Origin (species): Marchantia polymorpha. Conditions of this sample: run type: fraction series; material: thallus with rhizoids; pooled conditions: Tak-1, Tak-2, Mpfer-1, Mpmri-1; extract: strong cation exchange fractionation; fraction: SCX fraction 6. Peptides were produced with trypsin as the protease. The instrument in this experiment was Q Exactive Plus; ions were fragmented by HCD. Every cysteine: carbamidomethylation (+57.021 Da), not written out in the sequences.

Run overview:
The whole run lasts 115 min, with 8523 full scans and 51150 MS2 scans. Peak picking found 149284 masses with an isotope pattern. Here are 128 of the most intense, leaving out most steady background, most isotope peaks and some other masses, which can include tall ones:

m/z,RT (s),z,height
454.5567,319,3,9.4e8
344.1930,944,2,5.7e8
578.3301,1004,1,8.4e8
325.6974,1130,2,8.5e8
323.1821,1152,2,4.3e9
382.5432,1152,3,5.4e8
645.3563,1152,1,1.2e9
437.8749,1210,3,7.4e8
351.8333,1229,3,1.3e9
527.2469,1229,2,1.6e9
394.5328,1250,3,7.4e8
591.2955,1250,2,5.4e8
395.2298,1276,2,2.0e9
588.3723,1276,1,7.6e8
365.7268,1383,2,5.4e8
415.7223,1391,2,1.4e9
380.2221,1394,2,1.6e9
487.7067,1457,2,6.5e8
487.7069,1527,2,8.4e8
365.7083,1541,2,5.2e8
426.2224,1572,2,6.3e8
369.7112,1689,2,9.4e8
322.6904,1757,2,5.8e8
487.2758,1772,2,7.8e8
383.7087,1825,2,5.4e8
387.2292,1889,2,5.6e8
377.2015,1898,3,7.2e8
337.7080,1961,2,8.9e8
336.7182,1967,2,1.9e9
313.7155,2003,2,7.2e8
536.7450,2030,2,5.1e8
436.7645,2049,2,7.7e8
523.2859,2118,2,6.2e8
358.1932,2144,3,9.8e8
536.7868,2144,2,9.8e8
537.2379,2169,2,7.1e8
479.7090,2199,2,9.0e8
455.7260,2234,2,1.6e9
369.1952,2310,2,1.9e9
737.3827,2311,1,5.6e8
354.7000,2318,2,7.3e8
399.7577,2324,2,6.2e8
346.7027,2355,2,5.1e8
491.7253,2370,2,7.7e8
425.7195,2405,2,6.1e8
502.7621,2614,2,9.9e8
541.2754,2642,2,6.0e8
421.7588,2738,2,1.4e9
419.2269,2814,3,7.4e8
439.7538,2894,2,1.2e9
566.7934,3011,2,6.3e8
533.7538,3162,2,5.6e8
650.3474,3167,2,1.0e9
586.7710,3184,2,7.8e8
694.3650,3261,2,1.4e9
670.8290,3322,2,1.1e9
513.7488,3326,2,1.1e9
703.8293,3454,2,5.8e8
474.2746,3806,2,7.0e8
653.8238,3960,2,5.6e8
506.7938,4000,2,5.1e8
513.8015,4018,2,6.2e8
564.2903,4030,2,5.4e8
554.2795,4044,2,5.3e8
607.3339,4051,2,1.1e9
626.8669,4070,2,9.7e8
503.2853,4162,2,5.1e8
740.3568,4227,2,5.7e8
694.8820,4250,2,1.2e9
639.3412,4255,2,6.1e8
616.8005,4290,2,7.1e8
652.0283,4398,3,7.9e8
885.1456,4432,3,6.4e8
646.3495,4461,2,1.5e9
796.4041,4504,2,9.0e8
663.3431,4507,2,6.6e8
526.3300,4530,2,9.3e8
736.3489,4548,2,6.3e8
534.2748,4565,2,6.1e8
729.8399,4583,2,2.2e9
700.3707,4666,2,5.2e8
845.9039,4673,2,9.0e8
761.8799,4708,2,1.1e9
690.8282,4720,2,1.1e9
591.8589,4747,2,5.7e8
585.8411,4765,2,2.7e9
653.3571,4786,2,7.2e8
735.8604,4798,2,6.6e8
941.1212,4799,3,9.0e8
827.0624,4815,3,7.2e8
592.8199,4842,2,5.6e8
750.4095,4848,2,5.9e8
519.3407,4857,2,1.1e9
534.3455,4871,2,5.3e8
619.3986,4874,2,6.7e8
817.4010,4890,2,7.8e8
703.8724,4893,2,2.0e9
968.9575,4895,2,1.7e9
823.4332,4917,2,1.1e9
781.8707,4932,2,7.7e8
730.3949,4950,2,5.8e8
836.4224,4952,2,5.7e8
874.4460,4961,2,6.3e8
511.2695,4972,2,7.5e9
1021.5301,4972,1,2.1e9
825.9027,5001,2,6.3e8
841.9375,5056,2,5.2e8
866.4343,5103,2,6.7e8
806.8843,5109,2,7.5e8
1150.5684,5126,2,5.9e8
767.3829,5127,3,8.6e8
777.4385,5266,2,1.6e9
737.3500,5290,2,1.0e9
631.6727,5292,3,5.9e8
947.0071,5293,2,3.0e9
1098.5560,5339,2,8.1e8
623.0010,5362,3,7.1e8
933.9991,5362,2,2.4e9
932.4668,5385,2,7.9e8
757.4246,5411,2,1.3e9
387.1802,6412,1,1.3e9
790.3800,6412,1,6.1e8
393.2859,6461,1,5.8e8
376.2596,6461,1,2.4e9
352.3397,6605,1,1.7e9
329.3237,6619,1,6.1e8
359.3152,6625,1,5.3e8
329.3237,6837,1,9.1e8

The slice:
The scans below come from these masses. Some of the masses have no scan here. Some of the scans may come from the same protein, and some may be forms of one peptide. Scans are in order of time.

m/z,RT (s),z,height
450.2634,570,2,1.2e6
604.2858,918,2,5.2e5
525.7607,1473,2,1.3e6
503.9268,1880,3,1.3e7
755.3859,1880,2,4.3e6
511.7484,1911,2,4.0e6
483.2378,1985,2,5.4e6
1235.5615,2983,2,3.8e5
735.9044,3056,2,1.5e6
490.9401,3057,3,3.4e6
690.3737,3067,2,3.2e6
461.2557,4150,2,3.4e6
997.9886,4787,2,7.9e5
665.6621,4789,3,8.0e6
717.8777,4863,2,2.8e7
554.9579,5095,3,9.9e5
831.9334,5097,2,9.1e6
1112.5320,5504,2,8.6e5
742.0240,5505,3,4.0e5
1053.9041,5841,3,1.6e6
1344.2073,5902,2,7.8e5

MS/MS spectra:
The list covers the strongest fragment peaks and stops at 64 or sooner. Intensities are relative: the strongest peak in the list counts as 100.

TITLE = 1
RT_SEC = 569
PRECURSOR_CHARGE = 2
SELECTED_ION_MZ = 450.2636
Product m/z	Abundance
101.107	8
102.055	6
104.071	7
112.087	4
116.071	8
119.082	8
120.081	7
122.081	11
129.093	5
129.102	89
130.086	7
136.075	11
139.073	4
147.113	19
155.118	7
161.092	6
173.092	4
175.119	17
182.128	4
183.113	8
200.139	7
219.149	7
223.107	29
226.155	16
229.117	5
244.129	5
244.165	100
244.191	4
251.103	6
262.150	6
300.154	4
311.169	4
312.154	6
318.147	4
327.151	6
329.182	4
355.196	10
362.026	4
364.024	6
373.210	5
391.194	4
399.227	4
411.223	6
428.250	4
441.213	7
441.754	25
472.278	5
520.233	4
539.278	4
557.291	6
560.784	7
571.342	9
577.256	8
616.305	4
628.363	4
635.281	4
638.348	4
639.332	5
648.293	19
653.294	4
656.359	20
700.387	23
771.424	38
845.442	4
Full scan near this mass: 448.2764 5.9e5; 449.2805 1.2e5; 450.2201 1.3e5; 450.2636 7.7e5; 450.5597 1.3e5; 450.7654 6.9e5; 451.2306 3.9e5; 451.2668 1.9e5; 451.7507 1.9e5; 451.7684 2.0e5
Rank 1: KAEVVEPK (confident)
Source protein: Uncharacterized protein (AXG93_48s1150, A0A176VVI4)
What each peak is:
ion	m/z
a1+	101.107
immonium E	102.055
y1-H2O+	129.102
y1-NH3+	130.086
y1+	147.113
b2-H2O+	182.128
b2-NH3+	183.113
b2+	200.139
y2-H2O+	226.155
EV internal	229.117
y2+	244.165
AEV internal	300.154
b3-H2O+	311.169
b3-NH3+	312.154
b3+	329.182
y3-H2O+	355.196
y3+	373.210
b4-NH3+	411.223
b4+	428.250
parent-NH3++	441.754
y4+	472.278
y5+	571.342
a6+	628.363
b6-H2O+	638.348
b6-NH3+	639.332
b6+	656.359
y6+	700.387
y7+	771.424

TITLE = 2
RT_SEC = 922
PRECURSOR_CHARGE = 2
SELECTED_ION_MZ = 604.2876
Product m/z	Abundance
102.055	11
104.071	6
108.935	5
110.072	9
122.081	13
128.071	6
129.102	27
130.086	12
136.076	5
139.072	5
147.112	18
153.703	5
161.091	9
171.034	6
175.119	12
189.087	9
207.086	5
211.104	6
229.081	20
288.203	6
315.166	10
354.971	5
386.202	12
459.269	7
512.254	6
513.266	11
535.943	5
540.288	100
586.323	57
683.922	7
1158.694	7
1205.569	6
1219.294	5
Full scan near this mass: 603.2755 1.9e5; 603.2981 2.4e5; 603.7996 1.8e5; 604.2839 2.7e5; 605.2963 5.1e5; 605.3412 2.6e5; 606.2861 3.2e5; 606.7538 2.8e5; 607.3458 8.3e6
Rank 1: unknown

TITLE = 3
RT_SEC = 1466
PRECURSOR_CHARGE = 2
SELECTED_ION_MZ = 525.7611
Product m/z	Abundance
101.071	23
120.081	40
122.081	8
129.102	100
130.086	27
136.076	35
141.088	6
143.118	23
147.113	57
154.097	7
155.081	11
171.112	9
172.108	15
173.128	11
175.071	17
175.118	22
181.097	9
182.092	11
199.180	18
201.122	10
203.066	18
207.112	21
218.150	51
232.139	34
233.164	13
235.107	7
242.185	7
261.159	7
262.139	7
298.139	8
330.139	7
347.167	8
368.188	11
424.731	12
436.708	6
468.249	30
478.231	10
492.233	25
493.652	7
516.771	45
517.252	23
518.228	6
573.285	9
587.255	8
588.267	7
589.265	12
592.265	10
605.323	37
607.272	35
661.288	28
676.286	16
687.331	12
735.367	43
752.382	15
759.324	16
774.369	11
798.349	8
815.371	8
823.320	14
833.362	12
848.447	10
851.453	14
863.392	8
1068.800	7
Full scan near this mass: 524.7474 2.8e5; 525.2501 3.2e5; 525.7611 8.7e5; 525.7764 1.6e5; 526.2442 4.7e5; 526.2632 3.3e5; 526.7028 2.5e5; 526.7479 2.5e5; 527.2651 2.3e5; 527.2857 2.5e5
Rank 1: DSLKEMEAK (confident)
Source protein: peptide-methionine (S)-S-oxide reductase (AXG93_942s1210, A0A176WBA3)
What each peak is:
ion	m/z
y1-H2O+	129.102
y1-NH3+	130.086
y1+	147.113
a2+	175.071
y2-NH3+	201.122
b2+	203.066
y2+	218.150
b3-H2O+	298.139
y6++	368.188
y7++	424.731
y8++	468.249
y4+	478.231
parent-NH3++	517.252
KEME internal	518.228
b5+	573.285
y5-H2O+	589.265
y5+	607.272
y6+	735.367
b7+	833.362
y7+	848.447

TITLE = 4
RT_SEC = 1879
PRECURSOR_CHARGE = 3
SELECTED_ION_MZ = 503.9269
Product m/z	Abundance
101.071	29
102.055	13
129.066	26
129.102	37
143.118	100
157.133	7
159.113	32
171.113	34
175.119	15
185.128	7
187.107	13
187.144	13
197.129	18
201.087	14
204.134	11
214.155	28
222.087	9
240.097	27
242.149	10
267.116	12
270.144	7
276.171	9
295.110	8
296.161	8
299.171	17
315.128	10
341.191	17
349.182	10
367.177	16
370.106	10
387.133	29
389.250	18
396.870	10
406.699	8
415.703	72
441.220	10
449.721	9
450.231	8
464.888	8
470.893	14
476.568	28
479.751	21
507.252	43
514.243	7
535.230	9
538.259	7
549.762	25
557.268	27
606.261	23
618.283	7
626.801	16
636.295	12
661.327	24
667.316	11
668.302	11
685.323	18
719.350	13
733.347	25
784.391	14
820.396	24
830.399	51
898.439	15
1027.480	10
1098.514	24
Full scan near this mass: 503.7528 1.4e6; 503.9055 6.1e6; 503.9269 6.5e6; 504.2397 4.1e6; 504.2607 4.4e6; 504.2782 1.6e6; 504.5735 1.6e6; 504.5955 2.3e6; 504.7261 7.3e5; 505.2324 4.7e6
Rank 1: AVQIAENVQSEHGK (confident)
Source protein: Serine hydroxymethyltransferase (AXG93_1962s1250, A0A176WDF2)
What each peak is:
ion	m/z
immonium Q	101.071
immonium E	102.055
y1-H2O+	129.102
a2+	143.118
b2+	171.113
y2-NH3+	187.107
y2+	204.134
b3+	299.171
AEN internal	315.128
y3+	341.191
y8++	449.721
y9++	514.243
y10++	549.762
y5+	557.268
y12-H2O++	661.327
y6-H2O+	667.316
y6-NH3+	668.302
y6+	685.323
y7+	784.391
y8+	898.439
y9+	1027.480
y10+	1098.514
Probably co-isolated: EQM[Oxidation]FKPPEGTSSR, 3+, precursor 503.91. Ions: y1+ 175.119, y3+ 349.182, y4+ 450.231, y5+ 507.252, y6+ 636.295, y7+ 733.347, y8+ 830.399

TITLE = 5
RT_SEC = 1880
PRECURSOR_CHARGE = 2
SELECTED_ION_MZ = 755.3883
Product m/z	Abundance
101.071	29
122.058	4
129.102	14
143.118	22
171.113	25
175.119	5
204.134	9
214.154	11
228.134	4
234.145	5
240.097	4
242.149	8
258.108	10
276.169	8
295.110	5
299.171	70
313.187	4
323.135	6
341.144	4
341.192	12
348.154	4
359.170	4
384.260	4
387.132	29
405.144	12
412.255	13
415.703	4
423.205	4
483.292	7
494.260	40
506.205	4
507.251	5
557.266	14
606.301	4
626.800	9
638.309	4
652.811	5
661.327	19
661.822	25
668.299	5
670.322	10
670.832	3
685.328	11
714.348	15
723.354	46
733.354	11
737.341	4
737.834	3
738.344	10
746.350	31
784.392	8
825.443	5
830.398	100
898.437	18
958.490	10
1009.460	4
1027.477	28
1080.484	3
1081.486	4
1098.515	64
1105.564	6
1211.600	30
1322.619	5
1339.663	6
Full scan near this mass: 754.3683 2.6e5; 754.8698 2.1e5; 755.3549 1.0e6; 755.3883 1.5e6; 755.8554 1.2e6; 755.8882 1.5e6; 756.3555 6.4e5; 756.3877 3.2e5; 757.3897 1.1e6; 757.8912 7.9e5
Same neutral mass as scan 4, in a different charge state and at about the same time. Recurring here: that scan's y2+, y3+, y5+, y6+, y7+, y8+, y9+ and y10+.
Rank 1: AVQIAENVQSEHGK (confident)
Source protein: Serine hydroxymethyltransferase (AXG93_1962s1250, A0A176WDF2)
What each peak is:
ion	m/z
immonium Q	101.071
y1-H2O+	129.102
a2+	143.118
b2+	171.113
y2+	204.134
QI-CO internal	214.154
VQ internal	228.134
QI internal	242.149
b3+	299.171
QIA internal	313.187
y3+	341.192
a4+	384.260
b4+	412.255
b5+	483.292
y5+	557.266
y11++	606.301
y12-H2O++	661.327
y12-NH3++	661.822
y6-NH3+	668.299
y6+	685.328
y7+	784.392
b8+	825.443
y8+	898.437
y9-H2O+	1009.460
y9+	1027.477
y10-NH3+	1081.486
y10+	1098.515
y11+	1211.600
y12-NH3+	1322.619
y12+	1339.663
Probably co-isolated: EQM[Oxidation]FKPPEGTSSR, 2+, precursor 755.35. Ions: y1+ 175.119, b2+ 258.108, b3+ 405.144, y5+ 507.251, y8+ 830.398, y9+ 958.490, y10+ 1105.564

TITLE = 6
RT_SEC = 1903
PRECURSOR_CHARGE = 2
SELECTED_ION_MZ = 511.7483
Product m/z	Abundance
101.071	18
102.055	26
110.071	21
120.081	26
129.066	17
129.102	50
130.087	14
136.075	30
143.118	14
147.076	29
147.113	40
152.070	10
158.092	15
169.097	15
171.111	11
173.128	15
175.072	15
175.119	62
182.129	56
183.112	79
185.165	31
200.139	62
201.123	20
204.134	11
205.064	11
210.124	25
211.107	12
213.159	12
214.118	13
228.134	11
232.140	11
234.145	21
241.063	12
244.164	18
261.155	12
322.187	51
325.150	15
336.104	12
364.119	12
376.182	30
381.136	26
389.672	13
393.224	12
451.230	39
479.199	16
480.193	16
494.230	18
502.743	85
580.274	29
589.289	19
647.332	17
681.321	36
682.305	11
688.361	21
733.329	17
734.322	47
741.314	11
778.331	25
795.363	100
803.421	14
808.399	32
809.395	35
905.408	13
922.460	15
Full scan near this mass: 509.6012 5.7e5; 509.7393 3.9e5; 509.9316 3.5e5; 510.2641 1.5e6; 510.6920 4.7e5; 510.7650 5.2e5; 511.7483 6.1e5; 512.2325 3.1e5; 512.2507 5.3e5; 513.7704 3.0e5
Rank 1: QVNTEEFR (confident)
Source protein: Serine hydroxymethyltransferase (AXG93_1962s1250, A0A176WDF2)
What each peak is:
ion	m/z
a1+	101.071
immonium E	102.055
immonium F	120.081
y1-NH3+	158.092
y1+	175.119
a2+	200.139
b2-H2O+	210.124
b2-NH3+	211.107
b2+	228.134
y2+	322.187
b3-NH3+	325.150
y6-NH3++	389.672
y3+	451.230
parent-H2O++	502.743
y4+	580.274
y5+	681.321
y6-NH3+	778.331
y6+	795.363

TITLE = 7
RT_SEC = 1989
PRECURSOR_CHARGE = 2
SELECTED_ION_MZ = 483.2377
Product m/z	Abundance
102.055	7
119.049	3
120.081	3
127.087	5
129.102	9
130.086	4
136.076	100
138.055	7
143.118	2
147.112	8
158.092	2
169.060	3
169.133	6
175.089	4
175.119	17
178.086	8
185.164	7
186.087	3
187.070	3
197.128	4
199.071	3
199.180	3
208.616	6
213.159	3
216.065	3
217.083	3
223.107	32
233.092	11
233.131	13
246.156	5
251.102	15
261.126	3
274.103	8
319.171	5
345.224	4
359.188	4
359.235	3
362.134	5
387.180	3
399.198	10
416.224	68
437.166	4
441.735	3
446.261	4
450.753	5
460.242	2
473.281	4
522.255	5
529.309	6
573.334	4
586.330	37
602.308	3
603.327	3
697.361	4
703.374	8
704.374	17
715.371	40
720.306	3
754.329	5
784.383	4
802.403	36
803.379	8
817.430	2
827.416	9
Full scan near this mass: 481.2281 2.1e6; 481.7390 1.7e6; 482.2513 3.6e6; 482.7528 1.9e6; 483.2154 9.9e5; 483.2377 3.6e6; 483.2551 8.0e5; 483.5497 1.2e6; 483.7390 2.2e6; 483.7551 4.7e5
Rank 1: YSEGLPGSR (confident)
Source protein: Serine hydroxymethyltransferase (AXG93_1962s1250, A0A176WDF2)
What each peak is:
ion	m/z
immonium E	102.055
immonium Y	136.076
y1-NH3+	158.092
EG-H2O internal	169.060
y1+	175.119
EG internal	187.070
SE-H2O internal	199.071
y4++	208.616
SE internal	217.083
a2+	223.107
b2-H2O+	233.092
b2+	251.102
SEG internal	274.103
y3+	319.171
b3-H2O+	362.134
y4-NH3+	399.198
y4+	416.224
b4+	437.166
y5+	529.309
y6+	586.330
y7-H2O+	697.361
y7+	715.371
y8+	802.403

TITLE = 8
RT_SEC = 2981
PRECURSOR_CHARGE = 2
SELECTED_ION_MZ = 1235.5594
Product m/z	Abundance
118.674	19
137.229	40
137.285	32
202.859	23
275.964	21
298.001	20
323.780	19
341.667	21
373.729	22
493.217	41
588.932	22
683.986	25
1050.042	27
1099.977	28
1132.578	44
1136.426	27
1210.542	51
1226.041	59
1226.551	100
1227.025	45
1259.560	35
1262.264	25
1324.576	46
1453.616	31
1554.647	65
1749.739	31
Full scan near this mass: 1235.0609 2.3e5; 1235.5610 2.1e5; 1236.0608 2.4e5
Rank 1: TAVGYTQGHTENPTYEQVCTGR at M+1 (possible)
Source protein: peptide-methionine (S)-S-oxide reductase (AXG93_942s1210, A0A176WBA3), if the peptide is right
What each peak is:
ion	m/z
y4+	493.217
y10+	1210.542
parent-H2O++	1226.041
parent-NH3++	1226.551
b12+	1259.560
y11+	1324.576
y12+	1453.616
y13+	1554.647
b16+	1749.739

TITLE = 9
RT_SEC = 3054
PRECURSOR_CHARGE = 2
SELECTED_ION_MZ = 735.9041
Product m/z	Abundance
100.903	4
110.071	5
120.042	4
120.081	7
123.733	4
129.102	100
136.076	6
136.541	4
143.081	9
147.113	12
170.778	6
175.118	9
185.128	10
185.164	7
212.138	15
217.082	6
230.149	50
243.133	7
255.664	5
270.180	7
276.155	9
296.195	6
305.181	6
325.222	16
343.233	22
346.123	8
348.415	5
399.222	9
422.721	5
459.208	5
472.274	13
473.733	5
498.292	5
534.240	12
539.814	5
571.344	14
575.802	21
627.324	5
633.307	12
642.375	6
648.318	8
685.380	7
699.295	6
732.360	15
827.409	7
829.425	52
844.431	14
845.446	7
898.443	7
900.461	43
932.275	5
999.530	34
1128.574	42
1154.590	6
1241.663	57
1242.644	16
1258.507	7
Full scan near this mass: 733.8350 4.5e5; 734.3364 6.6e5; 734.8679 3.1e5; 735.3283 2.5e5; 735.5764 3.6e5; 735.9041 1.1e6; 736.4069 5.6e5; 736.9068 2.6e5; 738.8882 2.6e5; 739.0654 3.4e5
Rank 1: TKLEVAPVVEEEK (confident)
Source protein: Biotin carboxyl carrier protein of acetyl-CoA carboxylase (AXG93_3932s1090, A0A176VKB0)
What each peak is:
ion	m/z
y1-H2O+	129.102
y1+	147.113
b2-H2O+	212.138
b2+	230.149
LE internal	243.133
y2+	276.155
PVV internal	296.195
b3-H2O+	325.222
b3+	343.233
b4+	472.274
y4+	534.240
b5+	571.344
y5+	633.307
b6+	642.375
y12++	685.380
y7+	829.425
y8+	900.461
y9+	999.530
y10+	1128.574
y11+	1241.663

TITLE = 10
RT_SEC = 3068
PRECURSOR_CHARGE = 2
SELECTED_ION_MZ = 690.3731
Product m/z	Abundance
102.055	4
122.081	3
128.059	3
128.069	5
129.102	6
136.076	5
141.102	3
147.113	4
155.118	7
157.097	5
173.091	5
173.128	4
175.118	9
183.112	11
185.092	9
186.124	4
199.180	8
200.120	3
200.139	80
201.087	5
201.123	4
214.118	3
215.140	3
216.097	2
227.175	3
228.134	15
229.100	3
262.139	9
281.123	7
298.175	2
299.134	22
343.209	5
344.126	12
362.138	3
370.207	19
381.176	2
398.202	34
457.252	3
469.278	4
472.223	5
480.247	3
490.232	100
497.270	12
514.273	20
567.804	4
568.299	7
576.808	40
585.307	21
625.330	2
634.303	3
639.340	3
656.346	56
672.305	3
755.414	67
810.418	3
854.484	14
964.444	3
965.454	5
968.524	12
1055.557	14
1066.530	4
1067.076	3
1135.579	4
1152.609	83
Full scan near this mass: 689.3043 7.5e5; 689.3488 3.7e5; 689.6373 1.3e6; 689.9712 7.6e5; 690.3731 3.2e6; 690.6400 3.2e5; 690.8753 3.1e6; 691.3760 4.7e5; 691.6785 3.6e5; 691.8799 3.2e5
Rank 1: NIPSNVVAAGNPAR (confident)
Source protein: Maltose/galactoside acetyltransferase domain-containing protein (Mp_4g19800, A0AAF6BBR1)
What each peak is:
ion	m/z
PS-CO internal	157.097
y1+	175.118
PS internal	185.092
NV-CO internal	186.124
a2+	200.139
NV internal	214.118
b2+	228.134
PSN-H2O internal	281.123
IPS internal	298.175
PSN internal	299.134
y3+	343.209
PSNV internal	398.202
y4+	457.252
PSNVV internal	497.270
y5+	514.273
y12-H2O++	567.804
y12-NH3++	568.299
y12++	576.808
y6+	585.307
b6+	625.330
y7+	656.346
y8+	755.414
y9+	854.484
y10+	968.524
y11+	1055.557
y12-NH3+	1135.579
y12+	1152.609

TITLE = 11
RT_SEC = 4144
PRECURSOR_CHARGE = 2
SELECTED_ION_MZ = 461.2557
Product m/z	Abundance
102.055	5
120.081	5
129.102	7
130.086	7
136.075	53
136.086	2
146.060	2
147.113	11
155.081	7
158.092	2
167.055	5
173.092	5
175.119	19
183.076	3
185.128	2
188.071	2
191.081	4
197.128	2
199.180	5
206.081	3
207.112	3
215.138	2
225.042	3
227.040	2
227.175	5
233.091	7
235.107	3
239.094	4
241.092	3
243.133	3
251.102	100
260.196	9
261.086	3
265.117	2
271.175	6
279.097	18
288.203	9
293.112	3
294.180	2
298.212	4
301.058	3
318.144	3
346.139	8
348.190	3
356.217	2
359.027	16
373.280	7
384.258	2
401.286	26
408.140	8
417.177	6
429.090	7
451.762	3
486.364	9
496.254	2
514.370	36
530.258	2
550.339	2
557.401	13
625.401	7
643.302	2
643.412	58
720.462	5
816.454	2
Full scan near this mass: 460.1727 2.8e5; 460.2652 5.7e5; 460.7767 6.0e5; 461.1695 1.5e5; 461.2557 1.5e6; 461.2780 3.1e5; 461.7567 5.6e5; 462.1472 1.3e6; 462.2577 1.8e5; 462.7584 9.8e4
Rank 1: DYEIIIR (confident)
Source protein: Biotin carboxyl carrier protein of acetyl-CoA carboxylase (AXG93_3932s1090, A0A176VKB0)
What each peak is:
ion	m/z
immonium E	102.055
immonium Y	136.075
y1-NH3+	158.092
y1+	175.119
II-CO internal	199.180
EI-CO internal	215.138
II internal	227.175
EI internal	243.133
a2+	251.102
b2-H2O+	261.086
YE-CO internal	265.117
y2-NH3+	271.175
b2+	279.097
y2+	288.203
YE internal	293.112
EII internal	356.217
y3-NH3+	384.258
y3+	401.286
b3+	408.140
y4+	514.370
y5-H2O+	625.401
y5+	643.412

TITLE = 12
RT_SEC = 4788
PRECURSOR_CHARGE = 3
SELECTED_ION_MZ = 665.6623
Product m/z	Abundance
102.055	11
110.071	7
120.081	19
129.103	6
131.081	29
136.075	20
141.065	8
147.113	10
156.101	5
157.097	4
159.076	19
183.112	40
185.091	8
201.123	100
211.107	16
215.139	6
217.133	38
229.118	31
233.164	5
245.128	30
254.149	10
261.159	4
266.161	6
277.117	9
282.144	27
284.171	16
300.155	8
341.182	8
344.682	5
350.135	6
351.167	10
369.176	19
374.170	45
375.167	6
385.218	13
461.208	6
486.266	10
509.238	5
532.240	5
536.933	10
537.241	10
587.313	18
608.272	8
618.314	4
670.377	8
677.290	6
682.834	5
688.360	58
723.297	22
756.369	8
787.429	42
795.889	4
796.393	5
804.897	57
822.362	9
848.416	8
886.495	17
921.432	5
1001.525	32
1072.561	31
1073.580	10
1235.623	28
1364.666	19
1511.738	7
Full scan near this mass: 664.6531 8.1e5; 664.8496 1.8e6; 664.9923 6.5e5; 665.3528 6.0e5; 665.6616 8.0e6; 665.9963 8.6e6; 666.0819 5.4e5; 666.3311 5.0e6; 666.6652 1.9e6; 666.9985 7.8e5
Rank 1: EVASPFEYADVVTTTTHK (confident)
Source protein: Serine hydroxymethyltransferase (AXG93_1962s1250, A0A176WDF2)
What each peak is:
ion	m/z
a1+	102.055
immonium H	110.071
immonium F	120.081
y1-H2O+	129.103
AS-CO internal	131.081
immonium Y	136.075
AS-H2O internal	141.065
y1+	147.113
SP-CO internal	157.097
AS internal	159.076
SP internal	185.091
a2+	201.123
b2-H2O+	211.107
PF-CO internal	217.133
b2+	229.118
PF internal	245.128
y2-H2O+	266.161
FE internal	277.117
b3-H2O+	282.144
y2+	284.171
b3+	300.155
y6++	344.682
YAD internal	350.135
b4-H2O+	369.176
PFE internal	374.170
y3+	385.218
y4+	486.266
y5+	587.313
PFEYA internal	608.272
y11++	618.314
y12++	682.834
y6+	688.360
PFEYAD internal	723.297
y13++	756.369
y7+	787.429
y14-H2O++	795.889
y14-H2O++ iso1	796.393
y14++	804.897
y15++	848.416
y8+	886.495
y9+	1001.525
y10+	1072.561
y11+	1235.623
y12+	1364.666
y13+	1511.738

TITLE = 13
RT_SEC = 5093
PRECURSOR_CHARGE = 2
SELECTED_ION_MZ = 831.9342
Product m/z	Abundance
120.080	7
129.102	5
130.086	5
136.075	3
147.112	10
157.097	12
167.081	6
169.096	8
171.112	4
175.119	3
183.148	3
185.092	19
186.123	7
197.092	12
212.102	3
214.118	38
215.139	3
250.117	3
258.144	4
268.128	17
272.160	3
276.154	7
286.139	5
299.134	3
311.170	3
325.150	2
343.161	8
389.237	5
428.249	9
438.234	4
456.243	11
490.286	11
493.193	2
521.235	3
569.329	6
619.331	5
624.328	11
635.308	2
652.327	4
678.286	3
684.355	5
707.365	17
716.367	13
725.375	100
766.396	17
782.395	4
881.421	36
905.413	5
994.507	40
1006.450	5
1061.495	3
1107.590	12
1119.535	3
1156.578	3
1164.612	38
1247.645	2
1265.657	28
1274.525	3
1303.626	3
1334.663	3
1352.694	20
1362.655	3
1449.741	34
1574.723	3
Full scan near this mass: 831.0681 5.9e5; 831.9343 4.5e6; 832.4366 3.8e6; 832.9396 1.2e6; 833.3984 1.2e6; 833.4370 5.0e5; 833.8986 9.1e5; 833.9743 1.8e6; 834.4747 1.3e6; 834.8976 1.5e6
Rank 1: VNPSTGLIDFETLEK (confident)
Source protein: Serine hydroxymethyltransferase (AXG93_1962s1250, A0A176WDF2)
What each peak is:
ion	m/z
immonium F	120.080
y1-H2O+	129.102
y1-NH3+	130.086
y1+	147.112
PS-CO internal	157.097
PS-H2O internal	167.081
GL internal	171.112
PS internal	185.092
a2+	186.123
b2-NH3+	197.092
NP internal	212.102
b2+	214.118
TL internal	215.139
y2-H2O+	258.144
PST-H2O internal	268.128
TGL internal	272.160
y2+	276.154
PST internal	286.139
NPS internal	299.134
b3+	311.170
PSTG internal	343.161
y3+	389.237
PSTGL internal	456.243
y4+	490.286
DFET internal	493.193
PSTGLI internal	569.329
y5+	619.331
y11-H2O++	624.328
b7-NH3+	652.327
y13-H2O++	716.367
y13++	725.375
y6+	766.396
y14++	782.395
y7+	881.421
y8+	994.507
y9+	1107.590
y10+	1164.612
y11-H2O+	1247.645
y11+	1265.657
y12+	1352.694
y13+	1449.741

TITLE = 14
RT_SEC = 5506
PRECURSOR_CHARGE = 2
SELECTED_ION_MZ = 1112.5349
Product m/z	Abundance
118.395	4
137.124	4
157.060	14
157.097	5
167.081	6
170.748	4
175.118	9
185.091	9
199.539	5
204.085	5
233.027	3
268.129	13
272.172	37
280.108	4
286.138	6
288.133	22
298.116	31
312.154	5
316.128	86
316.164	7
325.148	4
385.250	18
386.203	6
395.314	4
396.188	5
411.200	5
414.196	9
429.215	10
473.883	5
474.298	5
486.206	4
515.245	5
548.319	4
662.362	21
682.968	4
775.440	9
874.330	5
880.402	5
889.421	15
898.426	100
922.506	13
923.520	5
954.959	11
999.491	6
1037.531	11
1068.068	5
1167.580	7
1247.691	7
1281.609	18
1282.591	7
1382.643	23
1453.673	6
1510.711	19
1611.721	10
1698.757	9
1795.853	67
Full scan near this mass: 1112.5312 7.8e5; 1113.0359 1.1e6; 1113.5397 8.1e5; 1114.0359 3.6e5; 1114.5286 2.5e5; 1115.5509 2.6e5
Rank 1: EWIPSTGATDEDFINYIPR (confident)
Source protein: Hcy-binding domain-containing protein (AXG93_4875s1120, A0A176WP99)
What each peak is:
ion	m/z
PS-CO internal	157.097
PS-H2O internal	167.081
y1+	175.118
PS internal	185.091
PST-H2O internal	268.129
y2+	272.172
PST internal	286.138
a2+	288.133
b2-H2O+	298.116
b2+	316.128
y3+	385.250
b3-H2O+	411.200
PSTGA internal	414.196
b3+	429.215
PSTGAT internal	515.245
y4+	548.319
y5+	662.362
y6+	775.440
y16-H2O++	889.421
y16++	898.426
y7+	922.506
y17++	954.959
y8+	1037.531
y10+	1281.609
y11+	1382.643
y12+	1453.673
y13+	1510.711
y16+	1795.853

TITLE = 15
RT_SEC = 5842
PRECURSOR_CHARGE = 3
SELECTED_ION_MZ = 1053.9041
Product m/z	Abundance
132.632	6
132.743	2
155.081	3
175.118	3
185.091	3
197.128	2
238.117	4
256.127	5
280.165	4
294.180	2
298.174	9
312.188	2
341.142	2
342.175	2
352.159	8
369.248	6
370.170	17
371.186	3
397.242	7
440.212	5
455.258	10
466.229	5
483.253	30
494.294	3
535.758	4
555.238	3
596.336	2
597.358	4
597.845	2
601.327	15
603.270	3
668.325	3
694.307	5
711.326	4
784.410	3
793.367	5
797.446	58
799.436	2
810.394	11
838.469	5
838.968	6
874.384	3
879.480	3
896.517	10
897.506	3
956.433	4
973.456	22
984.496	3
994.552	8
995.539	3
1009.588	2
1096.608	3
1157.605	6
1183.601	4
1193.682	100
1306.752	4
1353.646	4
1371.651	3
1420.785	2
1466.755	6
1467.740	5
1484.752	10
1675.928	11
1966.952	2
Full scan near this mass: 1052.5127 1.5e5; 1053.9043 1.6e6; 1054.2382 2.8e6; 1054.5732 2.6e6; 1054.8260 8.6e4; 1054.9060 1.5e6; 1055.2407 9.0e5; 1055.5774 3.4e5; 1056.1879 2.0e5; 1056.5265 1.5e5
Rank 1: VGVDPENVYPITSLPGTNIPSLVPVPSIER (probable)
Source protein: Phospholipid/glycerol acyltransferase domain-containing protein (Mp_3g20640, A0AAF6B2Z8)
What each peak is:
ion	m/z
PG internal	155.081
y1+	175.118
PS internal	185.091
VP internal	197.128
PGT-H2O internal	238.117
PGT internal	256.127
SLP-H2O internal	280.165
PVP internal	294.180
SLP internal	298.174
PIT internal	312.188
PEN internal	341.142
PGTN internal	370.170
b4+	371.186
PSLV internal	397.242
PENV internal	440.212
PGTNI internal	483.253
PSLVP internal	494.294
y5+	601.327
PENVY internal	603.270
b7-NH3+	694.307
b7+	711.326
b8-NH3+	793.367
y7+	797.446
b8+	810.394
y16++	838.469
y16++ iso1	838.968
y8-NH3+	879.480
y8+	896.517
b9-NH3+	956.433
b9+	973.456
b11+	1183.601
y11+	1193.682
b14-H2O+	1466.755
b14-NH3+	1467.740
b14+	1484.752
y16+	1675.928

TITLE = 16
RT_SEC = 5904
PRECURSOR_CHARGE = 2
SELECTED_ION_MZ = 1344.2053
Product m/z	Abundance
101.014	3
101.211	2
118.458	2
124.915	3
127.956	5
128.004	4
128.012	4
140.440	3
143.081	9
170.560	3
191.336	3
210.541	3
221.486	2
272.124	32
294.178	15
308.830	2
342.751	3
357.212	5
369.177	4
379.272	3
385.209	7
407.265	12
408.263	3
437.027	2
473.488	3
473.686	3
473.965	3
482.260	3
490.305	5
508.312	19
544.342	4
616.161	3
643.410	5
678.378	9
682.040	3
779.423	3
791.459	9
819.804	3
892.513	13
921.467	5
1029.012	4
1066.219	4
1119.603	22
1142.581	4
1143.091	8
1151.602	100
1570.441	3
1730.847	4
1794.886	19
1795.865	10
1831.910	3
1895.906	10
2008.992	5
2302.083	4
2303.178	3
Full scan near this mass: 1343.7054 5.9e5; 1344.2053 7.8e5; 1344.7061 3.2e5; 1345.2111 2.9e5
Rank 1: AAEIPPVLTPEASVASFM[Oxidation]TDVANLVK at M+1 (probable)
Source protein: Biotin carboxyl carrier protein of acetyl-CoA carboxylase (AXG93_3932s1090, A0A176VKB0)
What each peak is:
ion	m/z
b2+	143.081
b3+	272.124
PPV internal	294.178
a4+	357.212
b4+	385.209
IPPV internal	407.265
b5+	482.260
PPVLT internal	508.312
y5+	544.342
y6+	643.410
b7+	678.378
b8+	791.459
b9+	892.513
y22-CH4SO++	1119.603
y22-H2O++	1142.581
y22-NH3++	1143.091
y22++	1151.602
y17+	1794.886
y18+	1895.906
y19+	2008.992

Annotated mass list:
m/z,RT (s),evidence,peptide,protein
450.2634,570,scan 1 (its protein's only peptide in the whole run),KAEVVEPK,Uncharacterized protein (A0A176VVI4) (rests on one peptide)
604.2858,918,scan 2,unassigned,-
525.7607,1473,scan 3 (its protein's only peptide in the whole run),DSLKEMEAK,peptide-methionine (S)-S-oxide reductase (A0A176WBA3) (rests on one peptide)
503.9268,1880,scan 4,AVQIAENVQSEHGK,Serine hydroxymethyltransferase (A0A176WDF2)
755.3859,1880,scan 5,AVQIAENVQSEHGK,Serine hydroxymethyltransferase (A0A176WDF2)
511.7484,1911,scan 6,QVNTEEFR,Serine hydroxymethyltransferase (A0A176WDF2)
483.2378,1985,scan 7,YSEGLPGSR,Serine hydroxymethyltransferase (A0A176WDF2)
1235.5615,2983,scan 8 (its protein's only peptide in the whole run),TAVGYTQGHTENPTYEQVCTGR at M+1 (uncertain),"peptide-methionine (S)-S-oxide reductase (A0A176WBA3), if the peptide is right (rests on one peptide)"
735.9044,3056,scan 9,TKLEVAPVVEEEK,Biotin carboxyl carrier protein of acetyl-CoA carboxylase (A0A176VKB0)
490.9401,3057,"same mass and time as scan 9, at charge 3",TKLEVAPVVEEEK,Biotin carboxyl carrier protein of acetyl-CoA carboxylase (A0A176VKB0)
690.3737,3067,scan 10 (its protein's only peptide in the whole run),NIPSNVVAAGNPAR,Maltose/galactoside acetyltransferase domain-containing protein (A0AAF6BBR1) (rests on one peptide)
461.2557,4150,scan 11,DYEIIIR,Biotin carboxyl carrier protein of acetyl-CoA carboxylase (A0A176VKB0)
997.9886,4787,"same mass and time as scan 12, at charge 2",EVASPFEYADVVTTTTHK,Serine hydroxymethyltransferase (A0A176WDF2)
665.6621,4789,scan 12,EVASPFEYADVVTTTTHK,Serine hydroxymethyltransferase (A0A176WDF2)
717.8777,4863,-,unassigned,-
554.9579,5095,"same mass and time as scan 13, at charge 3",VNPSTGLIDFETLEK,Serine hydroxymethyltransferase (A0A176WDF2)
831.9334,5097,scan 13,VNPSTGLIDFETLEK,Serine hydroxymethyltransferase (A0A176WDF2)
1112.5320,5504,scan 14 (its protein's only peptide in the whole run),EWIPSTGATDEDFINYIPR,Hcy-binding domain-containing protein (A0A176WP99) (rests on one peptide)
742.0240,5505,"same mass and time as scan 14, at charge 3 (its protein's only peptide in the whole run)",EWIPSTGATDEDFINYIPR,Hcy-binding domain-containing protein (A0A176WP99) (rests on one peptide)
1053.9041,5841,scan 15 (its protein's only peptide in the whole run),VGVDPENVYPITSLPGTNIPSLVPVPSIER,Phospholipid/glycerol acyltransferase domain-containing protein (A0AAF6B2Z8) (rests on one peptide)
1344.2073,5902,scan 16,AAEIPPVLTPEASVASFM[Oxidation]TDVANLVK at M+1,Biotin carboxyl carrier protein of acetyl-CoA carboxylase (A0A176VKB0)

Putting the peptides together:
- Scans 4, 5, 6, 7, 12 and 13: 5 peptides of Serine hydroxymethyltransferase (AXG93_1962s1250, A0A176WDF2). These scans cover residues 294-302, 396-410, 462-479, 548-555 and 658-671 of its 714 residues.
- Scans 9, 11 and 16: 3 peptides of Biotin carboxyl carrier protein of acetyl-CoA carboxylase (AXG93_3932s1090, A0A176VKB0). These scans cover residues 70-82, 86-111 and 127-133 of its 275 residues.